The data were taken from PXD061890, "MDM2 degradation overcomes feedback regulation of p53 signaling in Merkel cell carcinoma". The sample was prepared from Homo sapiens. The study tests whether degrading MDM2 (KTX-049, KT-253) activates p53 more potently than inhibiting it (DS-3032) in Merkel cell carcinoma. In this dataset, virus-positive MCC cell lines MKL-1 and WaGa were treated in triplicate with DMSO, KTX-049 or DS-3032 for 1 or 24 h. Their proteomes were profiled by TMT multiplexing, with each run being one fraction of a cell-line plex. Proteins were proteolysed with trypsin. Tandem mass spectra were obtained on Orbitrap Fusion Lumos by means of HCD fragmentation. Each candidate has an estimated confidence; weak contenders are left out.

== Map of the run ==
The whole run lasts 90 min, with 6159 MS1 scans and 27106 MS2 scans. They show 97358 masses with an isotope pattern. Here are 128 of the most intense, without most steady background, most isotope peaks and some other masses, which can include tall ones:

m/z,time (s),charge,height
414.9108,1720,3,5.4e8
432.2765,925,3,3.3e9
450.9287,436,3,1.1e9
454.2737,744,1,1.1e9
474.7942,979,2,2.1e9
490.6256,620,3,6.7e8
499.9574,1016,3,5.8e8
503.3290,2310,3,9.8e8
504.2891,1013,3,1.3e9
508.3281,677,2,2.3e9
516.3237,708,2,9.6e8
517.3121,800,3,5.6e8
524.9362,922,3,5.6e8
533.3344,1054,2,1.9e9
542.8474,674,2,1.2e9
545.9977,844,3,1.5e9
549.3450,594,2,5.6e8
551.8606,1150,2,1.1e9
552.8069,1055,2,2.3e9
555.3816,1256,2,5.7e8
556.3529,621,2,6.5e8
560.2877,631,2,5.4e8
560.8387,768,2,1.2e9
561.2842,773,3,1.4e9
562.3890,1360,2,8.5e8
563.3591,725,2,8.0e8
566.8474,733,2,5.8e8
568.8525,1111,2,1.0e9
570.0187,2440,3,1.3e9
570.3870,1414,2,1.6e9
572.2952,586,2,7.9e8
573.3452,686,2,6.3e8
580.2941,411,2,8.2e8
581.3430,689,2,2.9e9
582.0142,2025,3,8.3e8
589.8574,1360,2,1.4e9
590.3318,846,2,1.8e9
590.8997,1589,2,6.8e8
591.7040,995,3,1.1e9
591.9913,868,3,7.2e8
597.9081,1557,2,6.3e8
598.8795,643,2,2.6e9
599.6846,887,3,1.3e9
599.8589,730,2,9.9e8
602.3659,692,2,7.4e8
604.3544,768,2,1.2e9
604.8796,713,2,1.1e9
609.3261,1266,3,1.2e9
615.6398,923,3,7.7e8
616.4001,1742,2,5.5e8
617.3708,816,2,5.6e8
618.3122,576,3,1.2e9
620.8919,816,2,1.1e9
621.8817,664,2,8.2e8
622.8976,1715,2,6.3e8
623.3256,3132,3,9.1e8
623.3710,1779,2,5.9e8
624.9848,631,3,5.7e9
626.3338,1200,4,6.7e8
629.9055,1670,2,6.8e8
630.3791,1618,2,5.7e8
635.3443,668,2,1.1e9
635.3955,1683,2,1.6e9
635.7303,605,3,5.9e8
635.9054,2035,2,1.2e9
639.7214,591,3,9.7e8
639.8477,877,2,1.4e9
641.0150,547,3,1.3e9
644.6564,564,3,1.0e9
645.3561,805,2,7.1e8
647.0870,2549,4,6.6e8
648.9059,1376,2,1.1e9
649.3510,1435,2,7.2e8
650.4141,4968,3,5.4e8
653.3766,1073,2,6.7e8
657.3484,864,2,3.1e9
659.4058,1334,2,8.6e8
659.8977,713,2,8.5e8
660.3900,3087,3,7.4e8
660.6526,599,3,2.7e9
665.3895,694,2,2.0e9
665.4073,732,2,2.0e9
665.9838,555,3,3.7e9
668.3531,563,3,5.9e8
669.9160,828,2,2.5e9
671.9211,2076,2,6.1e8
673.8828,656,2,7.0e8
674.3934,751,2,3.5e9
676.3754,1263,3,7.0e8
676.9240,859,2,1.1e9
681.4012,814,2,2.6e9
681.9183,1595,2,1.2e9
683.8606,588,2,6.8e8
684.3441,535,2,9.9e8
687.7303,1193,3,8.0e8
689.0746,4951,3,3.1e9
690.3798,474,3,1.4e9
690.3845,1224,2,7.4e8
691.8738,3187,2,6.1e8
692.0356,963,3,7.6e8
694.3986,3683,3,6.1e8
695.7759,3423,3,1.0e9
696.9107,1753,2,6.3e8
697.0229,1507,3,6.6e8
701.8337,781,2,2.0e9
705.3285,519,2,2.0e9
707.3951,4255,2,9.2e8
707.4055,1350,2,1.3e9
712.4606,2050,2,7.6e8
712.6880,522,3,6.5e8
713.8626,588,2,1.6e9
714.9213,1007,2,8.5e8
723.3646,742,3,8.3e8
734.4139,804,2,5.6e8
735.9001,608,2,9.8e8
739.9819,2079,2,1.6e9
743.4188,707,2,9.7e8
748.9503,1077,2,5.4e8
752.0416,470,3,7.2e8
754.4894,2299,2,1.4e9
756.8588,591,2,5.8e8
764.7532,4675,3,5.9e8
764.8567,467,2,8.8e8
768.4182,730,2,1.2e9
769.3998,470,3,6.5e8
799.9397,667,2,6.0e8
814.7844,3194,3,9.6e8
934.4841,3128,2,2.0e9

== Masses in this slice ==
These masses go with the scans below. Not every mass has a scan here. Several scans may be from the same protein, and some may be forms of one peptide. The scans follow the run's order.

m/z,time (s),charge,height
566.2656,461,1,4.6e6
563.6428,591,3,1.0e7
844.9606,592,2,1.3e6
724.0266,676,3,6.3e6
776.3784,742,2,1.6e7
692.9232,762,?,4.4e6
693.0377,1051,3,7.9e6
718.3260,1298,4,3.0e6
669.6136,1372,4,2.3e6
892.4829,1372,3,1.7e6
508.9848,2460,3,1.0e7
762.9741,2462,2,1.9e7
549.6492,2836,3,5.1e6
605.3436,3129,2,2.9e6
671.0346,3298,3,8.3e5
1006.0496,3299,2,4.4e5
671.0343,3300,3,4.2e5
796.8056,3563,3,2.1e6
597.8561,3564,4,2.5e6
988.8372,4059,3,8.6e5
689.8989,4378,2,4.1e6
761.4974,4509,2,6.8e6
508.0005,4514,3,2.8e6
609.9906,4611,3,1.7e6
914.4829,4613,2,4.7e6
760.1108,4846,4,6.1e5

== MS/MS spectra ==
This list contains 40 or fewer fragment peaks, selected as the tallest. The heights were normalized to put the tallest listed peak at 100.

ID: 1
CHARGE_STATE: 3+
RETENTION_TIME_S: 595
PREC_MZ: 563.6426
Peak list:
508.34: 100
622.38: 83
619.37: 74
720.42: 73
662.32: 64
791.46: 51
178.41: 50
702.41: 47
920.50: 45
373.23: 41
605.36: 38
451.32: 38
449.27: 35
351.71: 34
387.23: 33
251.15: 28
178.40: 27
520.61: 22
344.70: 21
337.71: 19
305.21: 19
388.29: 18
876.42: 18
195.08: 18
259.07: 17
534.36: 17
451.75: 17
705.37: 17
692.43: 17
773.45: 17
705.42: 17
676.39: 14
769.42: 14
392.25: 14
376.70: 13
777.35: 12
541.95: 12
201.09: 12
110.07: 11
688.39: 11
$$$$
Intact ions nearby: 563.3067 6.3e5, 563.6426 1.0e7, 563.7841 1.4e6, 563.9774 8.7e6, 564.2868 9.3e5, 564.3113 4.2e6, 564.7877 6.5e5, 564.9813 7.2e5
What each peak is: y1 +K[+304.2071] at 451.32; y2 +G at 508.34; y3 +N at 622.38; y4 +M[+15.9949] at 769.42; b1 +[+304.2071]-S at 392.25; b2 +G at 449.27; b4 +LG at 619.37; b5 +T at 720.42; b6 +A at 791.46; b7 +E at 920.50; y3-NH3 at 605.36; y4-CH4SO at 705.42; y4-NH3^2+ at 376.70; b5-H2O at 702.41; b6-H2O at 773.45; a3 at 534.36; a5 at 692.43; int(AE) at 201.09; whole tag at 305.21
Best hit: [+304.2071]-SGLGTAEM[+15.9949]NGK[+304.2071], very strong

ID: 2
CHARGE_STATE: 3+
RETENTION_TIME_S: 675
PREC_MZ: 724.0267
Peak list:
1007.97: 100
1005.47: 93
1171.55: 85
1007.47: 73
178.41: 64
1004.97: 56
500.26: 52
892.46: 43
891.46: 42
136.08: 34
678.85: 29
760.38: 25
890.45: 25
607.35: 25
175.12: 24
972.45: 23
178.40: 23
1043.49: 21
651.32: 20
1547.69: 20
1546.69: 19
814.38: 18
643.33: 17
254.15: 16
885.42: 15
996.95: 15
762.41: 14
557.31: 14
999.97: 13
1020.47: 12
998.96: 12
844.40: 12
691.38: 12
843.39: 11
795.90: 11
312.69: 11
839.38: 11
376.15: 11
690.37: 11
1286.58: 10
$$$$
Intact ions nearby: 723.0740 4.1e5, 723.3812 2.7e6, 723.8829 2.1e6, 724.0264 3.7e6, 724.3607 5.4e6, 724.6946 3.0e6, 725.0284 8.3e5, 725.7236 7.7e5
What each peak is: y1 +R at 175.12; y5 at 651.32; y6 +Y at 814.38; y7 +A at 885.42; y8 +S at 972.45; y9 +A at 1043.49; y11 +GA at 1171.55; y12 +D at 1286.58; y14 +PY at 1546.69; b2^2+ +[+304.2071]-YR at 312.69; b5^2+ +PYD at 500.26; b9^2+ at 643.33; b10^2+ +A at 678.85; b11^2+ +Y at 760.38; b12^2+ +A at 795.90; b2-NH3 at 607.35; int(PYD) at 376.15; immonium Y at 136.08; y14 isotope at 1547.69
Best hit: [+304.2071]-YRPYDGAASAYAQNYR, very strong

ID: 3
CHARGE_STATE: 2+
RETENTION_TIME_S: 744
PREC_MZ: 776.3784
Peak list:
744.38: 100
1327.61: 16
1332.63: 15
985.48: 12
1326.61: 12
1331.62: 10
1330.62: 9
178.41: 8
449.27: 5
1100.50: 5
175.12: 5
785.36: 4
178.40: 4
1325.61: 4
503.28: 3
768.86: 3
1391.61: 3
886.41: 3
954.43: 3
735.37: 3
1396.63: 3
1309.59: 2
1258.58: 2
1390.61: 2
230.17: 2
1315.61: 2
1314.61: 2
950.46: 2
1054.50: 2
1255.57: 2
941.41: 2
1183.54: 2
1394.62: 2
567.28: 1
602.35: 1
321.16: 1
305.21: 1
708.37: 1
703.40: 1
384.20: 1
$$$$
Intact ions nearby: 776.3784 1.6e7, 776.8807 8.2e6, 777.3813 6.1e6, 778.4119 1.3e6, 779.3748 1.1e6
What each peak is: y1 +R at 175.12; y6 at 785.36; y7 +T at 886.41; y8 +V at 985.48; y9 +D at 1100.50; b2 +[+304.2071]-M[+15.9949]D at 567.28; y2-NH3 at 321.16; b2-CH4SO at 503.28; b3-CH4SO at 602.35; b4-CH4SO at 703.40; b6-CH4SO at 950.46; prec-CH4SO^2+ at 744.38; whole tag at 305.21
Best hit: [+304.2071]-M[+15.9949]DVTSC[+57.0215]ISYR, strong

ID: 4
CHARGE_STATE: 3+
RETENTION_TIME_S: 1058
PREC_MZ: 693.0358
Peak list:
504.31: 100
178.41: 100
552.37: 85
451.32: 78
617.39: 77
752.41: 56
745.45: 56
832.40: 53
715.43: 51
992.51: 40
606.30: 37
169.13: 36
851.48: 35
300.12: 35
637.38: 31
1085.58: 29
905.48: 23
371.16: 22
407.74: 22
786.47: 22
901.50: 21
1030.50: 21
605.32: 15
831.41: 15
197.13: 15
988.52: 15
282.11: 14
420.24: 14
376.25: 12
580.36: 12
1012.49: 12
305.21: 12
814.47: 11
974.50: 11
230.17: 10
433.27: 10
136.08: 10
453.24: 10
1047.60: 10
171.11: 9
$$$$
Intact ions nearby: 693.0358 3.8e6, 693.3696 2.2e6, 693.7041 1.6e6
What each peak is: y1 +K[+304.2071] at 451.32; y2 +T at 552.37; y3 +Y at 715.43; y4 +A at 786.47; y5 +D at 901.50; y6 +S at 988.52; y7 +P at 1085.58; b1 +[+304.2071]-A at 376.25; b2 +G at 433.27; b3 +A at 504.31; b4 +L at 617.39; b5 +Q at 745.45; b6 +C[+57.0215] at 905.48; b7 +S at 992.51; b7-H2O at 974.50; int(PSD-H2O) at 282.11; int(PSD) at 300.12; int(PSDA) at 371.16; immonium Y at 136.08; whole tag at 305.21
Best hit: [+304.2071]-AGALQC[+57.0215]SPSDAYTK[+304.2071], very strong

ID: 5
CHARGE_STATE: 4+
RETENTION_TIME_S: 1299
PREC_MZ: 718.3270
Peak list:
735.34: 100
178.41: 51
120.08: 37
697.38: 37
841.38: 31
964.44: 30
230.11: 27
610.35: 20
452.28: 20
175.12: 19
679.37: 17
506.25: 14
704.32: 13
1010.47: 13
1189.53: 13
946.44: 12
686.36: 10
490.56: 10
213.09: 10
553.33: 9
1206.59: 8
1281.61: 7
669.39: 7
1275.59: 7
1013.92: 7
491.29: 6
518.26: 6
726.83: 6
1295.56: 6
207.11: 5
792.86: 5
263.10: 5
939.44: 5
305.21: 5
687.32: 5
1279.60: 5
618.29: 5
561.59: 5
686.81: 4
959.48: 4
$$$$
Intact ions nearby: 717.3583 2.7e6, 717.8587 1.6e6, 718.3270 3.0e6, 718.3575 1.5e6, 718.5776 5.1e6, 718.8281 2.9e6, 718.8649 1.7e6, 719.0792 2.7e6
What each peak is: y1 +R at 175.12; y4 +EVD at 518.26; y6 +GE at 704.32; y8 +PY at 964.44; y10^2+ +RD at 618.29; y11^2+ +H at 686.81; y12^2+ +P at 735.34; y12^3+ at 490.56; y13^2+ +D at 792.86; y14^2+ +P at 841.38; y17^2+ +DDD at 1013.92; b1 +[+304.2071]-F at 452.28; b2 +T at 553.33; b3 +G at 610.35; b4 +S at 697.38; b6 +FD at 959.48; b8 +DD at 1189.53; y12-NH3^2+ at 726.83; b4-H2O at 679.37; a4 at 669.39; int(DP) at 213.09; int(FD) at 263.10; int(DPHR) at 506.25; immonium F at 120.08; whole tag at 305.21; y11^2+ isotope at 687.32
Best hit: [+304.2071]-FTGSFDDDPDPHRDPYGEEVDR, very strong

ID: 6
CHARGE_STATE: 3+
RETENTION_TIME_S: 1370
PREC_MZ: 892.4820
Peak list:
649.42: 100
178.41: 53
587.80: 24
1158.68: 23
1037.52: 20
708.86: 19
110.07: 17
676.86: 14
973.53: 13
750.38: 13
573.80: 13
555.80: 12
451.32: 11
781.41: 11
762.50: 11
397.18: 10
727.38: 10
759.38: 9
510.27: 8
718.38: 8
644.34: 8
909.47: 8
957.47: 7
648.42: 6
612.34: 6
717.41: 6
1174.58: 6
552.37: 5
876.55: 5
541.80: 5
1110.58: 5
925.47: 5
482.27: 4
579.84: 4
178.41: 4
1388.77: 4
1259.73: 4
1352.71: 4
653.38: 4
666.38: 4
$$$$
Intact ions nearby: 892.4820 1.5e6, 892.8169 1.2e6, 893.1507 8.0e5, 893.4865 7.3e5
What each peak is: y1 +K[+304.2071] at 451.32; y2 +T at 552.37; y3 +P at 649.42; y4 +I at 762.50; y5 +N at 876.55; y8 +PGQ at 1158.68; y8^2+ at 579.84; y9 +T at 1259.73; y10 +E at 1388.77; b3 +[+304.2071]-M[+15.9949]TL at 666.38; b4 +D at 781.41; b5 +Q at 909.47; b6 +Q at 1037.52; b7 +H at 1174.58; b7^2+ at 587.80; b8^2+ +I at 644.34; b9^2+ +E at 708.86; b10^2+ +T at 759.38; b14^2+ at 957.47; b4-CH4SO at 717.41; b6-CH4SO at 973.53; b7-CH4SO at 1110.58; b9-CH4SO at 1352.71; b10-H2O^2+ at 750.38; int(PGQN) at 397.18; int(PGQNI) at 510.27; immonium H at 110.07
Best hit: [+304.2071]-M[+15.9949]TLDQQHIETPGQNIPTK[+304.2071], very strong

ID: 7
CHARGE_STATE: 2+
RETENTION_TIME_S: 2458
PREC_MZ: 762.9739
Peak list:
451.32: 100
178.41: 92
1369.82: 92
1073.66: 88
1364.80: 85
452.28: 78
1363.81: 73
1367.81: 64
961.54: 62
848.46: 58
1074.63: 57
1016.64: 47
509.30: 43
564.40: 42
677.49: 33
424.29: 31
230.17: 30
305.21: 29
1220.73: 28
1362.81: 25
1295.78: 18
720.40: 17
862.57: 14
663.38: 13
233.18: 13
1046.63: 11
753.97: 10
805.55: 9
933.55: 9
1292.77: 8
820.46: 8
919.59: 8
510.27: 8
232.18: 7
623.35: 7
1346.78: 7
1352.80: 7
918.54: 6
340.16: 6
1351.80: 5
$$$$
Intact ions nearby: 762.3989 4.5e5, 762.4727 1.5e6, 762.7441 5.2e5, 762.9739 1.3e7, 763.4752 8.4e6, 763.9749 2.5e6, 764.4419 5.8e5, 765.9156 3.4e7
What each peak is: y1 +K[+304.2071] at 451.32; y2 +I at 564.40; y3 +L at 677.49; y4 +Q at 805.55; y5 +G at 862.57; y6 +G at 919.59; y7 +P at 1016.64; y8 +G at 1073.66; b1 +[+304.2071]-F at 452.28; b2 +G at 509.30; b4 +PG at 663.38; b5 +G at 720.40; b6 +Q at 848.46; b7 +L at 961.54; b8 +I at 1074.63; a1 at 424.29; a6 at 820.46; a7 at 933.55; a8 at 1046.63; prec-H2O^2+ at 753.97; int(PGGQ) at 340.16; whole tag at 305.21
Best hit: [+304.2071]-FGPGGQLIK[+304.2071], very strong

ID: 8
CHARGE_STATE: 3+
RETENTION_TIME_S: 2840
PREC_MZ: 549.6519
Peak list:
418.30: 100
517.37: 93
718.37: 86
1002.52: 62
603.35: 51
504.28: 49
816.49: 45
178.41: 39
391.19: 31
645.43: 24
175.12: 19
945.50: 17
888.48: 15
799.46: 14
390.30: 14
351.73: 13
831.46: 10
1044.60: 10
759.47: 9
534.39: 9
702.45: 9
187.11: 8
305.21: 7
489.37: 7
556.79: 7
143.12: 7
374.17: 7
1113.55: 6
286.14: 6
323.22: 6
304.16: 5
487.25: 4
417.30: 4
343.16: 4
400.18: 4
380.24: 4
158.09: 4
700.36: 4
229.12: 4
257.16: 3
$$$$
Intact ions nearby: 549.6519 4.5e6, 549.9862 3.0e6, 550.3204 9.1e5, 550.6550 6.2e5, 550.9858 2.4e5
What each peak is: y1 +R at 175.12; y2 +E at 304.16; y3 +S at 391.19; y4 +L at 504.28; y5 +V at 603.35; y6 +D at 718.37; y7 +L at 831.46; y8 +G at 888.48; y9 +G at 945.50; y10 +G at 1002.52; b1 +[+304.2071]-L at 418.30; b2 +V at 517.37; b3 +Q at 645.43; b4 +G at 702.45; b5 +G at 759.47; b6 +G at 816.49; b8 +LD at 1044.60; y1-NH3 at 158.09; y3-NH3 at 374.17; y4-NH3 at 487.25; y6-H2O at 700.36; y11-NH3 at 1113.55; y11-H2O^2+ at 556.79; b6-NH3 at 799.46; a1 at 390.30; a2 at 489.37; int(LD) at 229.12; int(GLD) at 286.14; int(GGLD) at 343.16; whole tag at 305.21
Best hit: [+304.2071]-LVQGGGLDVLSER, very strong

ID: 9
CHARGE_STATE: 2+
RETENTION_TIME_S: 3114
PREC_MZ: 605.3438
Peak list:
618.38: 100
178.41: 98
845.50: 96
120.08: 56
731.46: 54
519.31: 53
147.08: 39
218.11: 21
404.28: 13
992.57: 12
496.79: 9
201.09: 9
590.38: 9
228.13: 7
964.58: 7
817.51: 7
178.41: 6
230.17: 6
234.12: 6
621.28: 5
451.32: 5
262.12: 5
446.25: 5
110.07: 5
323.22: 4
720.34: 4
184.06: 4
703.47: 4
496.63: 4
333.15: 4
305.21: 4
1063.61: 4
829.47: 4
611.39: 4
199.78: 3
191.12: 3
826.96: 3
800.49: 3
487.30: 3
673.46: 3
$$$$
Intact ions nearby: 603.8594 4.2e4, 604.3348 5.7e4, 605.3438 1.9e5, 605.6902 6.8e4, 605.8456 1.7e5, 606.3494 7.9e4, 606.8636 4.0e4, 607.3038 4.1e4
What each peak is: y1 +Q at 147.08; y2 +A at 218.11; b1 +[+304.2071]-V at 404.28; b2 +D at 519.31; b3 +V at 618.38; b4 +I at 731.46; b5 +N at 845.50; b6 +F at 992.57; b7 +A at 1063.61; y2-NH3 at 201.09; a3 at 590.38; a4 at 703.47; a5 at 817.51; a6 at 964.58; int(IN) at 228.13; int(NF-CO) at 234.12; int(NF) at 262.12; int(NFA) at 333.15; immonium F at 120.08; whole tag at 305.21
Best hit: [+304.2071]-VDVINFAQ, very strong

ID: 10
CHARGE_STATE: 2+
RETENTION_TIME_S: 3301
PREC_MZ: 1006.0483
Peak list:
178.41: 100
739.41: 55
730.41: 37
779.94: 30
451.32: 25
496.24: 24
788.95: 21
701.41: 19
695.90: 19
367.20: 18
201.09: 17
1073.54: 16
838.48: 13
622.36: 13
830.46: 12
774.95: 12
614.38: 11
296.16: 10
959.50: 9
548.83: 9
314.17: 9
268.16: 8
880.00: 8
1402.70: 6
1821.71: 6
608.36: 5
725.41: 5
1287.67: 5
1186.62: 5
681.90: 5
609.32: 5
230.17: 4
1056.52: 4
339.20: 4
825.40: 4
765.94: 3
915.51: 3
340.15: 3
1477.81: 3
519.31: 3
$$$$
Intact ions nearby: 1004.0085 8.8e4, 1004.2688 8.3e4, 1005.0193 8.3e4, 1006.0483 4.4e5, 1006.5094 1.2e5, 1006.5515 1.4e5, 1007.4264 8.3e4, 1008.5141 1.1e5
What each peak is: b6^2+ at 695.90; b7 +S at 1477.81; b7^2+ at 739.41; b8^2+ +V at 788.95; b9^2+ +V at 838.48; b7-H2O^2+ at 730.41; b8-H2O^2+ at 779.94; b10-H2O^2+ at 880.00
Best hit: [+304.2071]-K[+304.2071]TEEFFSVVTTD, strong

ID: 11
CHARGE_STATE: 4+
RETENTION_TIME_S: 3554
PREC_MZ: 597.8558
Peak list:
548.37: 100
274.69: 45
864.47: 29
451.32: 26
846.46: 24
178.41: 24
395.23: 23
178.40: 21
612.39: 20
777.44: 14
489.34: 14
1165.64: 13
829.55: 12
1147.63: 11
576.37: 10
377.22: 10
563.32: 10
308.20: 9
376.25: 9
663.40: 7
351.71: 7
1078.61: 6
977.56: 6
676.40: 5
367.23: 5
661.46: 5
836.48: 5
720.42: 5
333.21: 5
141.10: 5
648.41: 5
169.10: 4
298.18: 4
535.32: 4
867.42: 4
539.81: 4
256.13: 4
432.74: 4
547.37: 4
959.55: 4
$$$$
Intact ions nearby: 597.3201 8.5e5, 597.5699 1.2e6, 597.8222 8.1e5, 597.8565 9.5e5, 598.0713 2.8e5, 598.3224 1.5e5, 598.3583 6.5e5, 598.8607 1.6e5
What each peak is: y1 +K[+304.2071] at 451.32; y2 +P at 548.37; y2^2+ at 274.69; y3 +L at 661.46; y5 +PA at 829.55; y9^2+ at 612.39; b1 +[+304.2071]-A at 376.25; b2 +L at 489.34; b3 +S at 576.37; b4 +S at 663.40; b5 +G at 720.42; b6 +G at 777.44; b7 +S at 864.47; b8 +I at 977.56; b9 +T at 1078.61; b10 +S at 1165.64; b7-H2O at 846.46; b8-H2O at 959.55; b10-H2O at 1147.63; a7 at 836.48; int(PA-CO) at 141.10; int(PA) at 169.10; int(SPA) at 256.13; int(PLS) at 298.18; int(PPL) at 308.20; int(SPPL) at 395.23; int(PPLSPA) at 563.32
Best hit: [+304.2071]-ALSSGGSITSPPLSPALPK[+304.2071], very strong

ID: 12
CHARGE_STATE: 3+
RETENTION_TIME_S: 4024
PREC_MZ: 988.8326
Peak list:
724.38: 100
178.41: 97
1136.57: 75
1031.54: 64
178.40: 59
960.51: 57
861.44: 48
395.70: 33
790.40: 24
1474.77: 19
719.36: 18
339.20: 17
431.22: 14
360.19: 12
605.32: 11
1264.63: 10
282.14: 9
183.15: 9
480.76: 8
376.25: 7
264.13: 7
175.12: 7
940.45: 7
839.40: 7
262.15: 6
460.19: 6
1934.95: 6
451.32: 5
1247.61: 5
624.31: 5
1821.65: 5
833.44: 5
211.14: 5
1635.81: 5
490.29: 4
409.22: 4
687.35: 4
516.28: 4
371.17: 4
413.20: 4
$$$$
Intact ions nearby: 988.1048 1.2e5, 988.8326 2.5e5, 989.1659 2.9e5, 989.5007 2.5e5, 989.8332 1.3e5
What each peak is: y1 +R at 175.12; y2 +S at 262.15; y3 +F at 409.22; y6 +PFA at 724.38; y7 +D at 839.40; y8 +T at 940.45; y10 +PV at 1136.57; y11 +Q at 1264.63; y13 +PL at 1474.77; b1 +[+304.2071]-A at 376.25; b2 +N at 490.29; b3 +N[+0.9840] at 605.32; b4 +N at 719.36; b5 +A at 790.40; b6 +A at 861.44; b7 +V at 960.51; b8 +A at 1031.54; y11-NH3 at 1247.61; a6 at 833.44; int(PL-CO) at 183.15; int(PL) at 211.14; int(PLQ) at 339.20; int(C[+57.0215]PL) at 371.17; int(PVTD) at 413.20; int(PTTC[+57.0215]) at 460.19
Best hit: [+304.2071]-ANN[+0.9840]NAAVAPTTC[+57.0215]PLQPVTDPFAFSR, strong; or [+304.2071]-AN[+0.9840]NNAAVAPTTC[+57.0215]PLQPVTDPFAFSR, very weak; or [+304.2071]-ANNN[+0.9840]AAVAPTTC[+57.0215]PLQPVTDPFAFSR, very weak
The fragments leave the site open.

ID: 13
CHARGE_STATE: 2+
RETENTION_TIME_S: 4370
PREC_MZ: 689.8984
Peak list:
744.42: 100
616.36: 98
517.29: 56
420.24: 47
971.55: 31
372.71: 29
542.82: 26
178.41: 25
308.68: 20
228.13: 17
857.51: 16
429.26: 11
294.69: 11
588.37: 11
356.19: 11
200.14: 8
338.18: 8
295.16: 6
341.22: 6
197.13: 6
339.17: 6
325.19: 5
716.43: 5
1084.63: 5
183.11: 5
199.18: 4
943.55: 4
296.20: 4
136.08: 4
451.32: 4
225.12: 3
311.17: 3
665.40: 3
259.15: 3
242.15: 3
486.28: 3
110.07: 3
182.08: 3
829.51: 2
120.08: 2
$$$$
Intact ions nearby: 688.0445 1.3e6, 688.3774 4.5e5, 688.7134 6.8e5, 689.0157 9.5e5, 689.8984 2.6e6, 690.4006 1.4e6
What each peak is: y1 +Y at 182.08; y2 +L at 295.16; b1 +[+304.2071]-D at 420.24; b2 +P at 517.29; b3 +V at 616.36; b4 +Q at 744.42; b5 +L at 857.51; b6 +N at 971.55; b7 +L at 1084.63; a3 at 588.37; a4 at 716.43; a5 at 829.51; a6 at 943.55; int(PV) at 197.13; int(VQ-CO) at 200.14; int(VQ) at 228.13; int(QL) at 242.15; int(PVQ) at 325.19; int(VQL) at 341.22; int(QLN) at 356.19; int(PVQLNL) at 665.40; immonium Y at 136.08
Best hit: [+304.2071]-DPVQLNLLY, very strong

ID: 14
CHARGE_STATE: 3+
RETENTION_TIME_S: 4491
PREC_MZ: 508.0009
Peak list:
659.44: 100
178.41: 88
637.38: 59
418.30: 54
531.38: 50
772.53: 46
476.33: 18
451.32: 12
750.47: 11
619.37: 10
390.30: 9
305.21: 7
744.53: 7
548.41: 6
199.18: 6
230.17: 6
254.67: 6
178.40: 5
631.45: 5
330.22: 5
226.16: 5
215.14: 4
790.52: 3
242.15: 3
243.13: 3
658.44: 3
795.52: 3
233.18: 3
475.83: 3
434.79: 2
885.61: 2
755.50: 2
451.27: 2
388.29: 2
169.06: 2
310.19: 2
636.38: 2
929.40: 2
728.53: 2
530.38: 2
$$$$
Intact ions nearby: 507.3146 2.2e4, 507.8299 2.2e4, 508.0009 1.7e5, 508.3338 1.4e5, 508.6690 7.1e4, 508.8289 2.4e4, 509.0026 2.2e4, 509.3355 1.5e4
What each peak is: y1 +K[+304.2071] at 451.32; y1^2+ at 226.16; y2^2+ +G at 254.67; y3 +E at 637.38; y4 +I at 750.47; b1 +[+304.2071]-I at 418.30; b2 +I at 531.38; b3 +Q at 659.44; b4 +L at 772.53; b5 +I at 885.61; y3-H2O at 619.37; y3-H2O^2+ at 310.19; b4-NH3 at 755.50; a1 at 390.30; a3 at 631.45; a4 at 744.53; int(IE-CO) at 215.14; int(IQ) at 242.15; int(IE) at 243.13; whole tag at 305.21
Best hit: [+304.2071]-IIQLIEGK[+304.2071], very strong

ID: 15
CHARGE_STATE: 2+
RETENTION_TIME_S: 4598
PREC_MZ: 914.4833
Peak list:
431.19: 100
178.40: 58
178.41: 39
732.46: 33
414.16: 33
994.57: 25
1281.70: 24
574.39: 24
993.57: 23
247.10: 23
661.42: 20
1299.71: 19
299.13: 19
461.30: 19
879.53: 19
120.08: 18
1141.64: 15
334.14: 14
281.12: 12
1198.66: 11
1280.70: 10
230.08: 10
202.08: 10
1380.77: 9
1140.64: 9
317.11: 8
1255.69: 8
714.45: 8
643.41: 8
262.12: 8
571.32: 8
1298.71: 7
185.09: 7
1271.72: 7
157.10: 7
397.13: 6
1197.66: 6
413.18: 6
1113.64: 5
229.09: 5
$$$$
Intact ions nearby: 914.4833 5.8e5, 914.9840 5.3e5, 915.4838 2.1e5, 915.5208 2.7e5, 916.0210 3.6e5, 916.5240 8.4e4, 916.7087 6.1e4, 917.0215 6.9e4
What each peak is: y2 +NN at 247.10; y3 +S at 334.14; y4 +P at 431.19; b2 +[+304.2071]-GV at 461.30; b3 +L at 574.39; b4 +S at 661.42; b5 +A at 732.46; b6 +F at 879.53; b7 +N at 993.57; b8 +F at 1140.64; b9 +G at 1197.66; b10 +T at 1298.71; y2-H2O at 229.09; y2-NH3 at 230.08; y3-NH3 at 317.11; y4-H2O at 413.18; y4-NH3 at 414.16; b4-H2O at 643.41; b5-H2O at 714.45; b10-H2O at 1280.70; int(PS-CO) at 157.10; int(PS) at 185.09; int(SN) at 202.08; int(FN) at 262.12; int(PSN-H2O) at 281.12; int(PSN) at 299.13; immonium F at 120.08; b7 isotope at 994.57
Best hit: [+304.2071]-GVLSAFNFGTVPSNN, very strong

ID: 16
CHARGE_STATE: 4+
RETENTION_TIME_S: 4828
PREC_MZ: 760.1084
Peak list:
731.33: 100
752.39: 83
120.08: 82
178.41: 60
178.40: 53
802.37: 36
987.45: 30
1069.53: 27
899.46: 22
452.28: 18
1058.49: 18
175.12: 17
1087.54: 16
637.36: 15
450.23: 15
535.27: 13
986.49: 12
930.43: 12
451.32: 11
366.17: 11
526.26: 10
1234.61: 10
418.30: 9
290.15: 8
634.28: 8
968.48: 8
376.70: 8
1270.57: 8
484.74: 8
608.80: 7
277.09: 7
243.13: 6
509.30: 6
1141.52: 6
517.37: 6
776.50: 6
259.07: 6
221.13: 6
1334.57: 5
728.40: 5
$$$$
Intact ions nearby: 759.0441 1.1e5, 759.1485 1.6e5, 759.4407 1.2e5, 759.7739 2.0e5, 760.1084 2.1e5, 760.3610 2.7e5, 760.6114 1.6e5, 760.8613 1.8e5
What each peak is: y1 +R at 175.12; y2 +D at 290.15; y5 +SQE at 634.28; y6 +P at 731.33; y6^2+ at 366.17; y7 +A at 802.37; y8 +Q at 930.43; y9 +G at 987.45; y10 +A at 1058.49; y12 +EM[+15.9949] at 1334.57; b1 +[+304.2071]-F at 452.28; b2 +G at 509.30; b3 +Q at 637.36; b4 +D at 752.39; b5 +F at 899.46; b6 +S at 986.49; b7 +T at 1087.54; b8 +F at 1234.61; y11-CH4SO at 1141.52; y12-CH4SO at 1270.57; b6-H2O at 968.48; b7-H2O at 1069.53; int(LE) at 243.13; int(EM[+15.9949]-H2O) at 259.07; int(EM[+15.9949]) at 277.09; immonium F at 120.08
Best hit: [+304.2071]-FGQDFSTFLEAGVEM[+15.9949]AGQAPSQEDR, very strong

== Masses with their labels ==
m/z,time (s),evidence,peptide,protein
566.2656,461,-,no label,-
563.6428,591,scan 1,[+304.2071]-SGLGTAEM[+15.9949]NGK[+304.2071],IVNS1ABP
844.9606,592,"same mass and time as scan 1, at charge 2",[+304.2071]-SGLGTAEM[+15.9949]NGK[+304.2071],IVNS1ABP
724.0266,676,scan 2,[+304.2071]-YRPYDGAASAYAQNYR,SEC16A
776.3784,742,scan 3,[+304.2071]-M[+15.9949]DVTSC[+57.0215]ISYR,IVNS1ABP
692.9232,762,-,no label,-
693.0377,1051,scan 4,[+304.2071]-AGALQC[+57.0215]SPSDAYTK[+304.2071],TLN1
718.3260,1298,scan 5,[+304.2071]-FTGSFDDDPDPHRDPYGEEVDR,SEC16A
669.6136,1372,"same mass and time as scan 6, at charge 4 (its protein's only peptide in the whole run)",[+304.2071]-M[+15.9949]TLDQQHIETPGQNIPTK[+304.2071],QSER1 (rests on one peptide)
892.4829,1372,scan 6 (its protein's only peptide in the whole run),[+304.2071]-M[+15.9949]TLDQQHIETPGQNIPTK[+304.2071],QSER1 (rests on one peptide)
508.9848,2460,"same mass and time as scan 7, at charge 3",[+304.2071]-FGPGGQLIK[+304.2071],SEC16A
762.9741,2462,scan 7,[+304.2071]-FGPGGQLIK[+304.2071],SEC16A
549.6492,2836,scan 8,[+304.2071]-LVQGGGLDVLSER,NCOA1 (or a close relative)
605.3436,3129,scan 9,[+304.2071]-VDVINFAQ,SEC16A
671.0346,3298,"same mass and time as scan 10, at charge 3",[+304.2071]-K[+304.2071]TEEFFSVVTTD,NCOA1
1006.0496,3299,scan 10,[+304.2071]-K[+304.2071]TEEFFSVVTTD,NCOA1
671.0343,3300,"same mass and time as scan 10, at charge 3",[+304.2071]-K[+304.2071]TEEFFSVVTTD,NCOA1
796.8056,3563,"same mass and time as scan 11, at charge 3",[+304.2071]-ALSSGGSITSPPLSPALPK[+304.2071],GIGYF2
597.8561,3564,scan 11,[+304.2071]-ALSSGGSITSPPLSPALPK[+304.2071],GIGYF2
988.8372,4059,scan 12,[+304.2071]-ANN[+0.9840]NAAVAPTTC[+57.0215]PLQPVTDPFAFSR (site uncertain),SEC16A
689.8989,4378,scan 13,[+304.2071]-DPVQLNLLY,TLN1 (or a close relative)
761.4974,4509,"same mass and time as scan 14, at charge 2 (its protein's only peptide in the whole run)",[+304.2071]-IIQLIEGK[+304.2071],BPNT1 (rests on one peptide)
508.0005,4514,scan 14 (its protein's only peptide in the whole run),[+304.2071]-IIQLIEGK[+304.2071],BPNT1 (rests on one peptide)
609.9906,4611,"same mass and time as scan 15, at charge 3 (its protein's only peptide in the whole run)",[+304.2071]-GVLSAFNFGTVPSNN,IPO8 (rests on one peptide)
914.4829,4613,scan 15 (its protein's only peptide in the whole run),[+304.2071]-GVLSAFNFGTVPSNN,IPO8 (rests on one peptide)
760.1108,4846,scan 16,[+304.2071]-FGQDFSTFLEAGVEM[+15.9949]AGQAPSQEDR,TLN1

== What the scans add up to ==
- Scans 1 and 3: 2 peptides of Influenza virus NS1A-binding protein (IVNS1ABP, Q9Y6Y0). These scans cover residues 129-138 and 359-369 of its 642 residues.
- Scans 2, 5, 7, 9 and 12: 5 peptides of Protein transport protein Sec16A (SEC16A, O15027). These scans cover residues 35-59, 1199-1214, 1324-1345, 1454-1462 and 1509-1516 of its 2357 residues.
- Scans 4, 13 and 16: 3 peptides of Talin-1 (TLN1, Q9Y490). These scans cover residues 208-216, 1274-1298 and 1934-1947 of its 2541 residues. 1 of the peptides could also come from a close relative.
- Scans 8 and 10: 2 peptides of Isoform 2 of Nuclear receptor coactivator 1 (NCOA1, Q15788-2). These scans cover residues 960-972 and 1388-1399 of its 1399 residues. 1 of the peptides could also come from a close relative.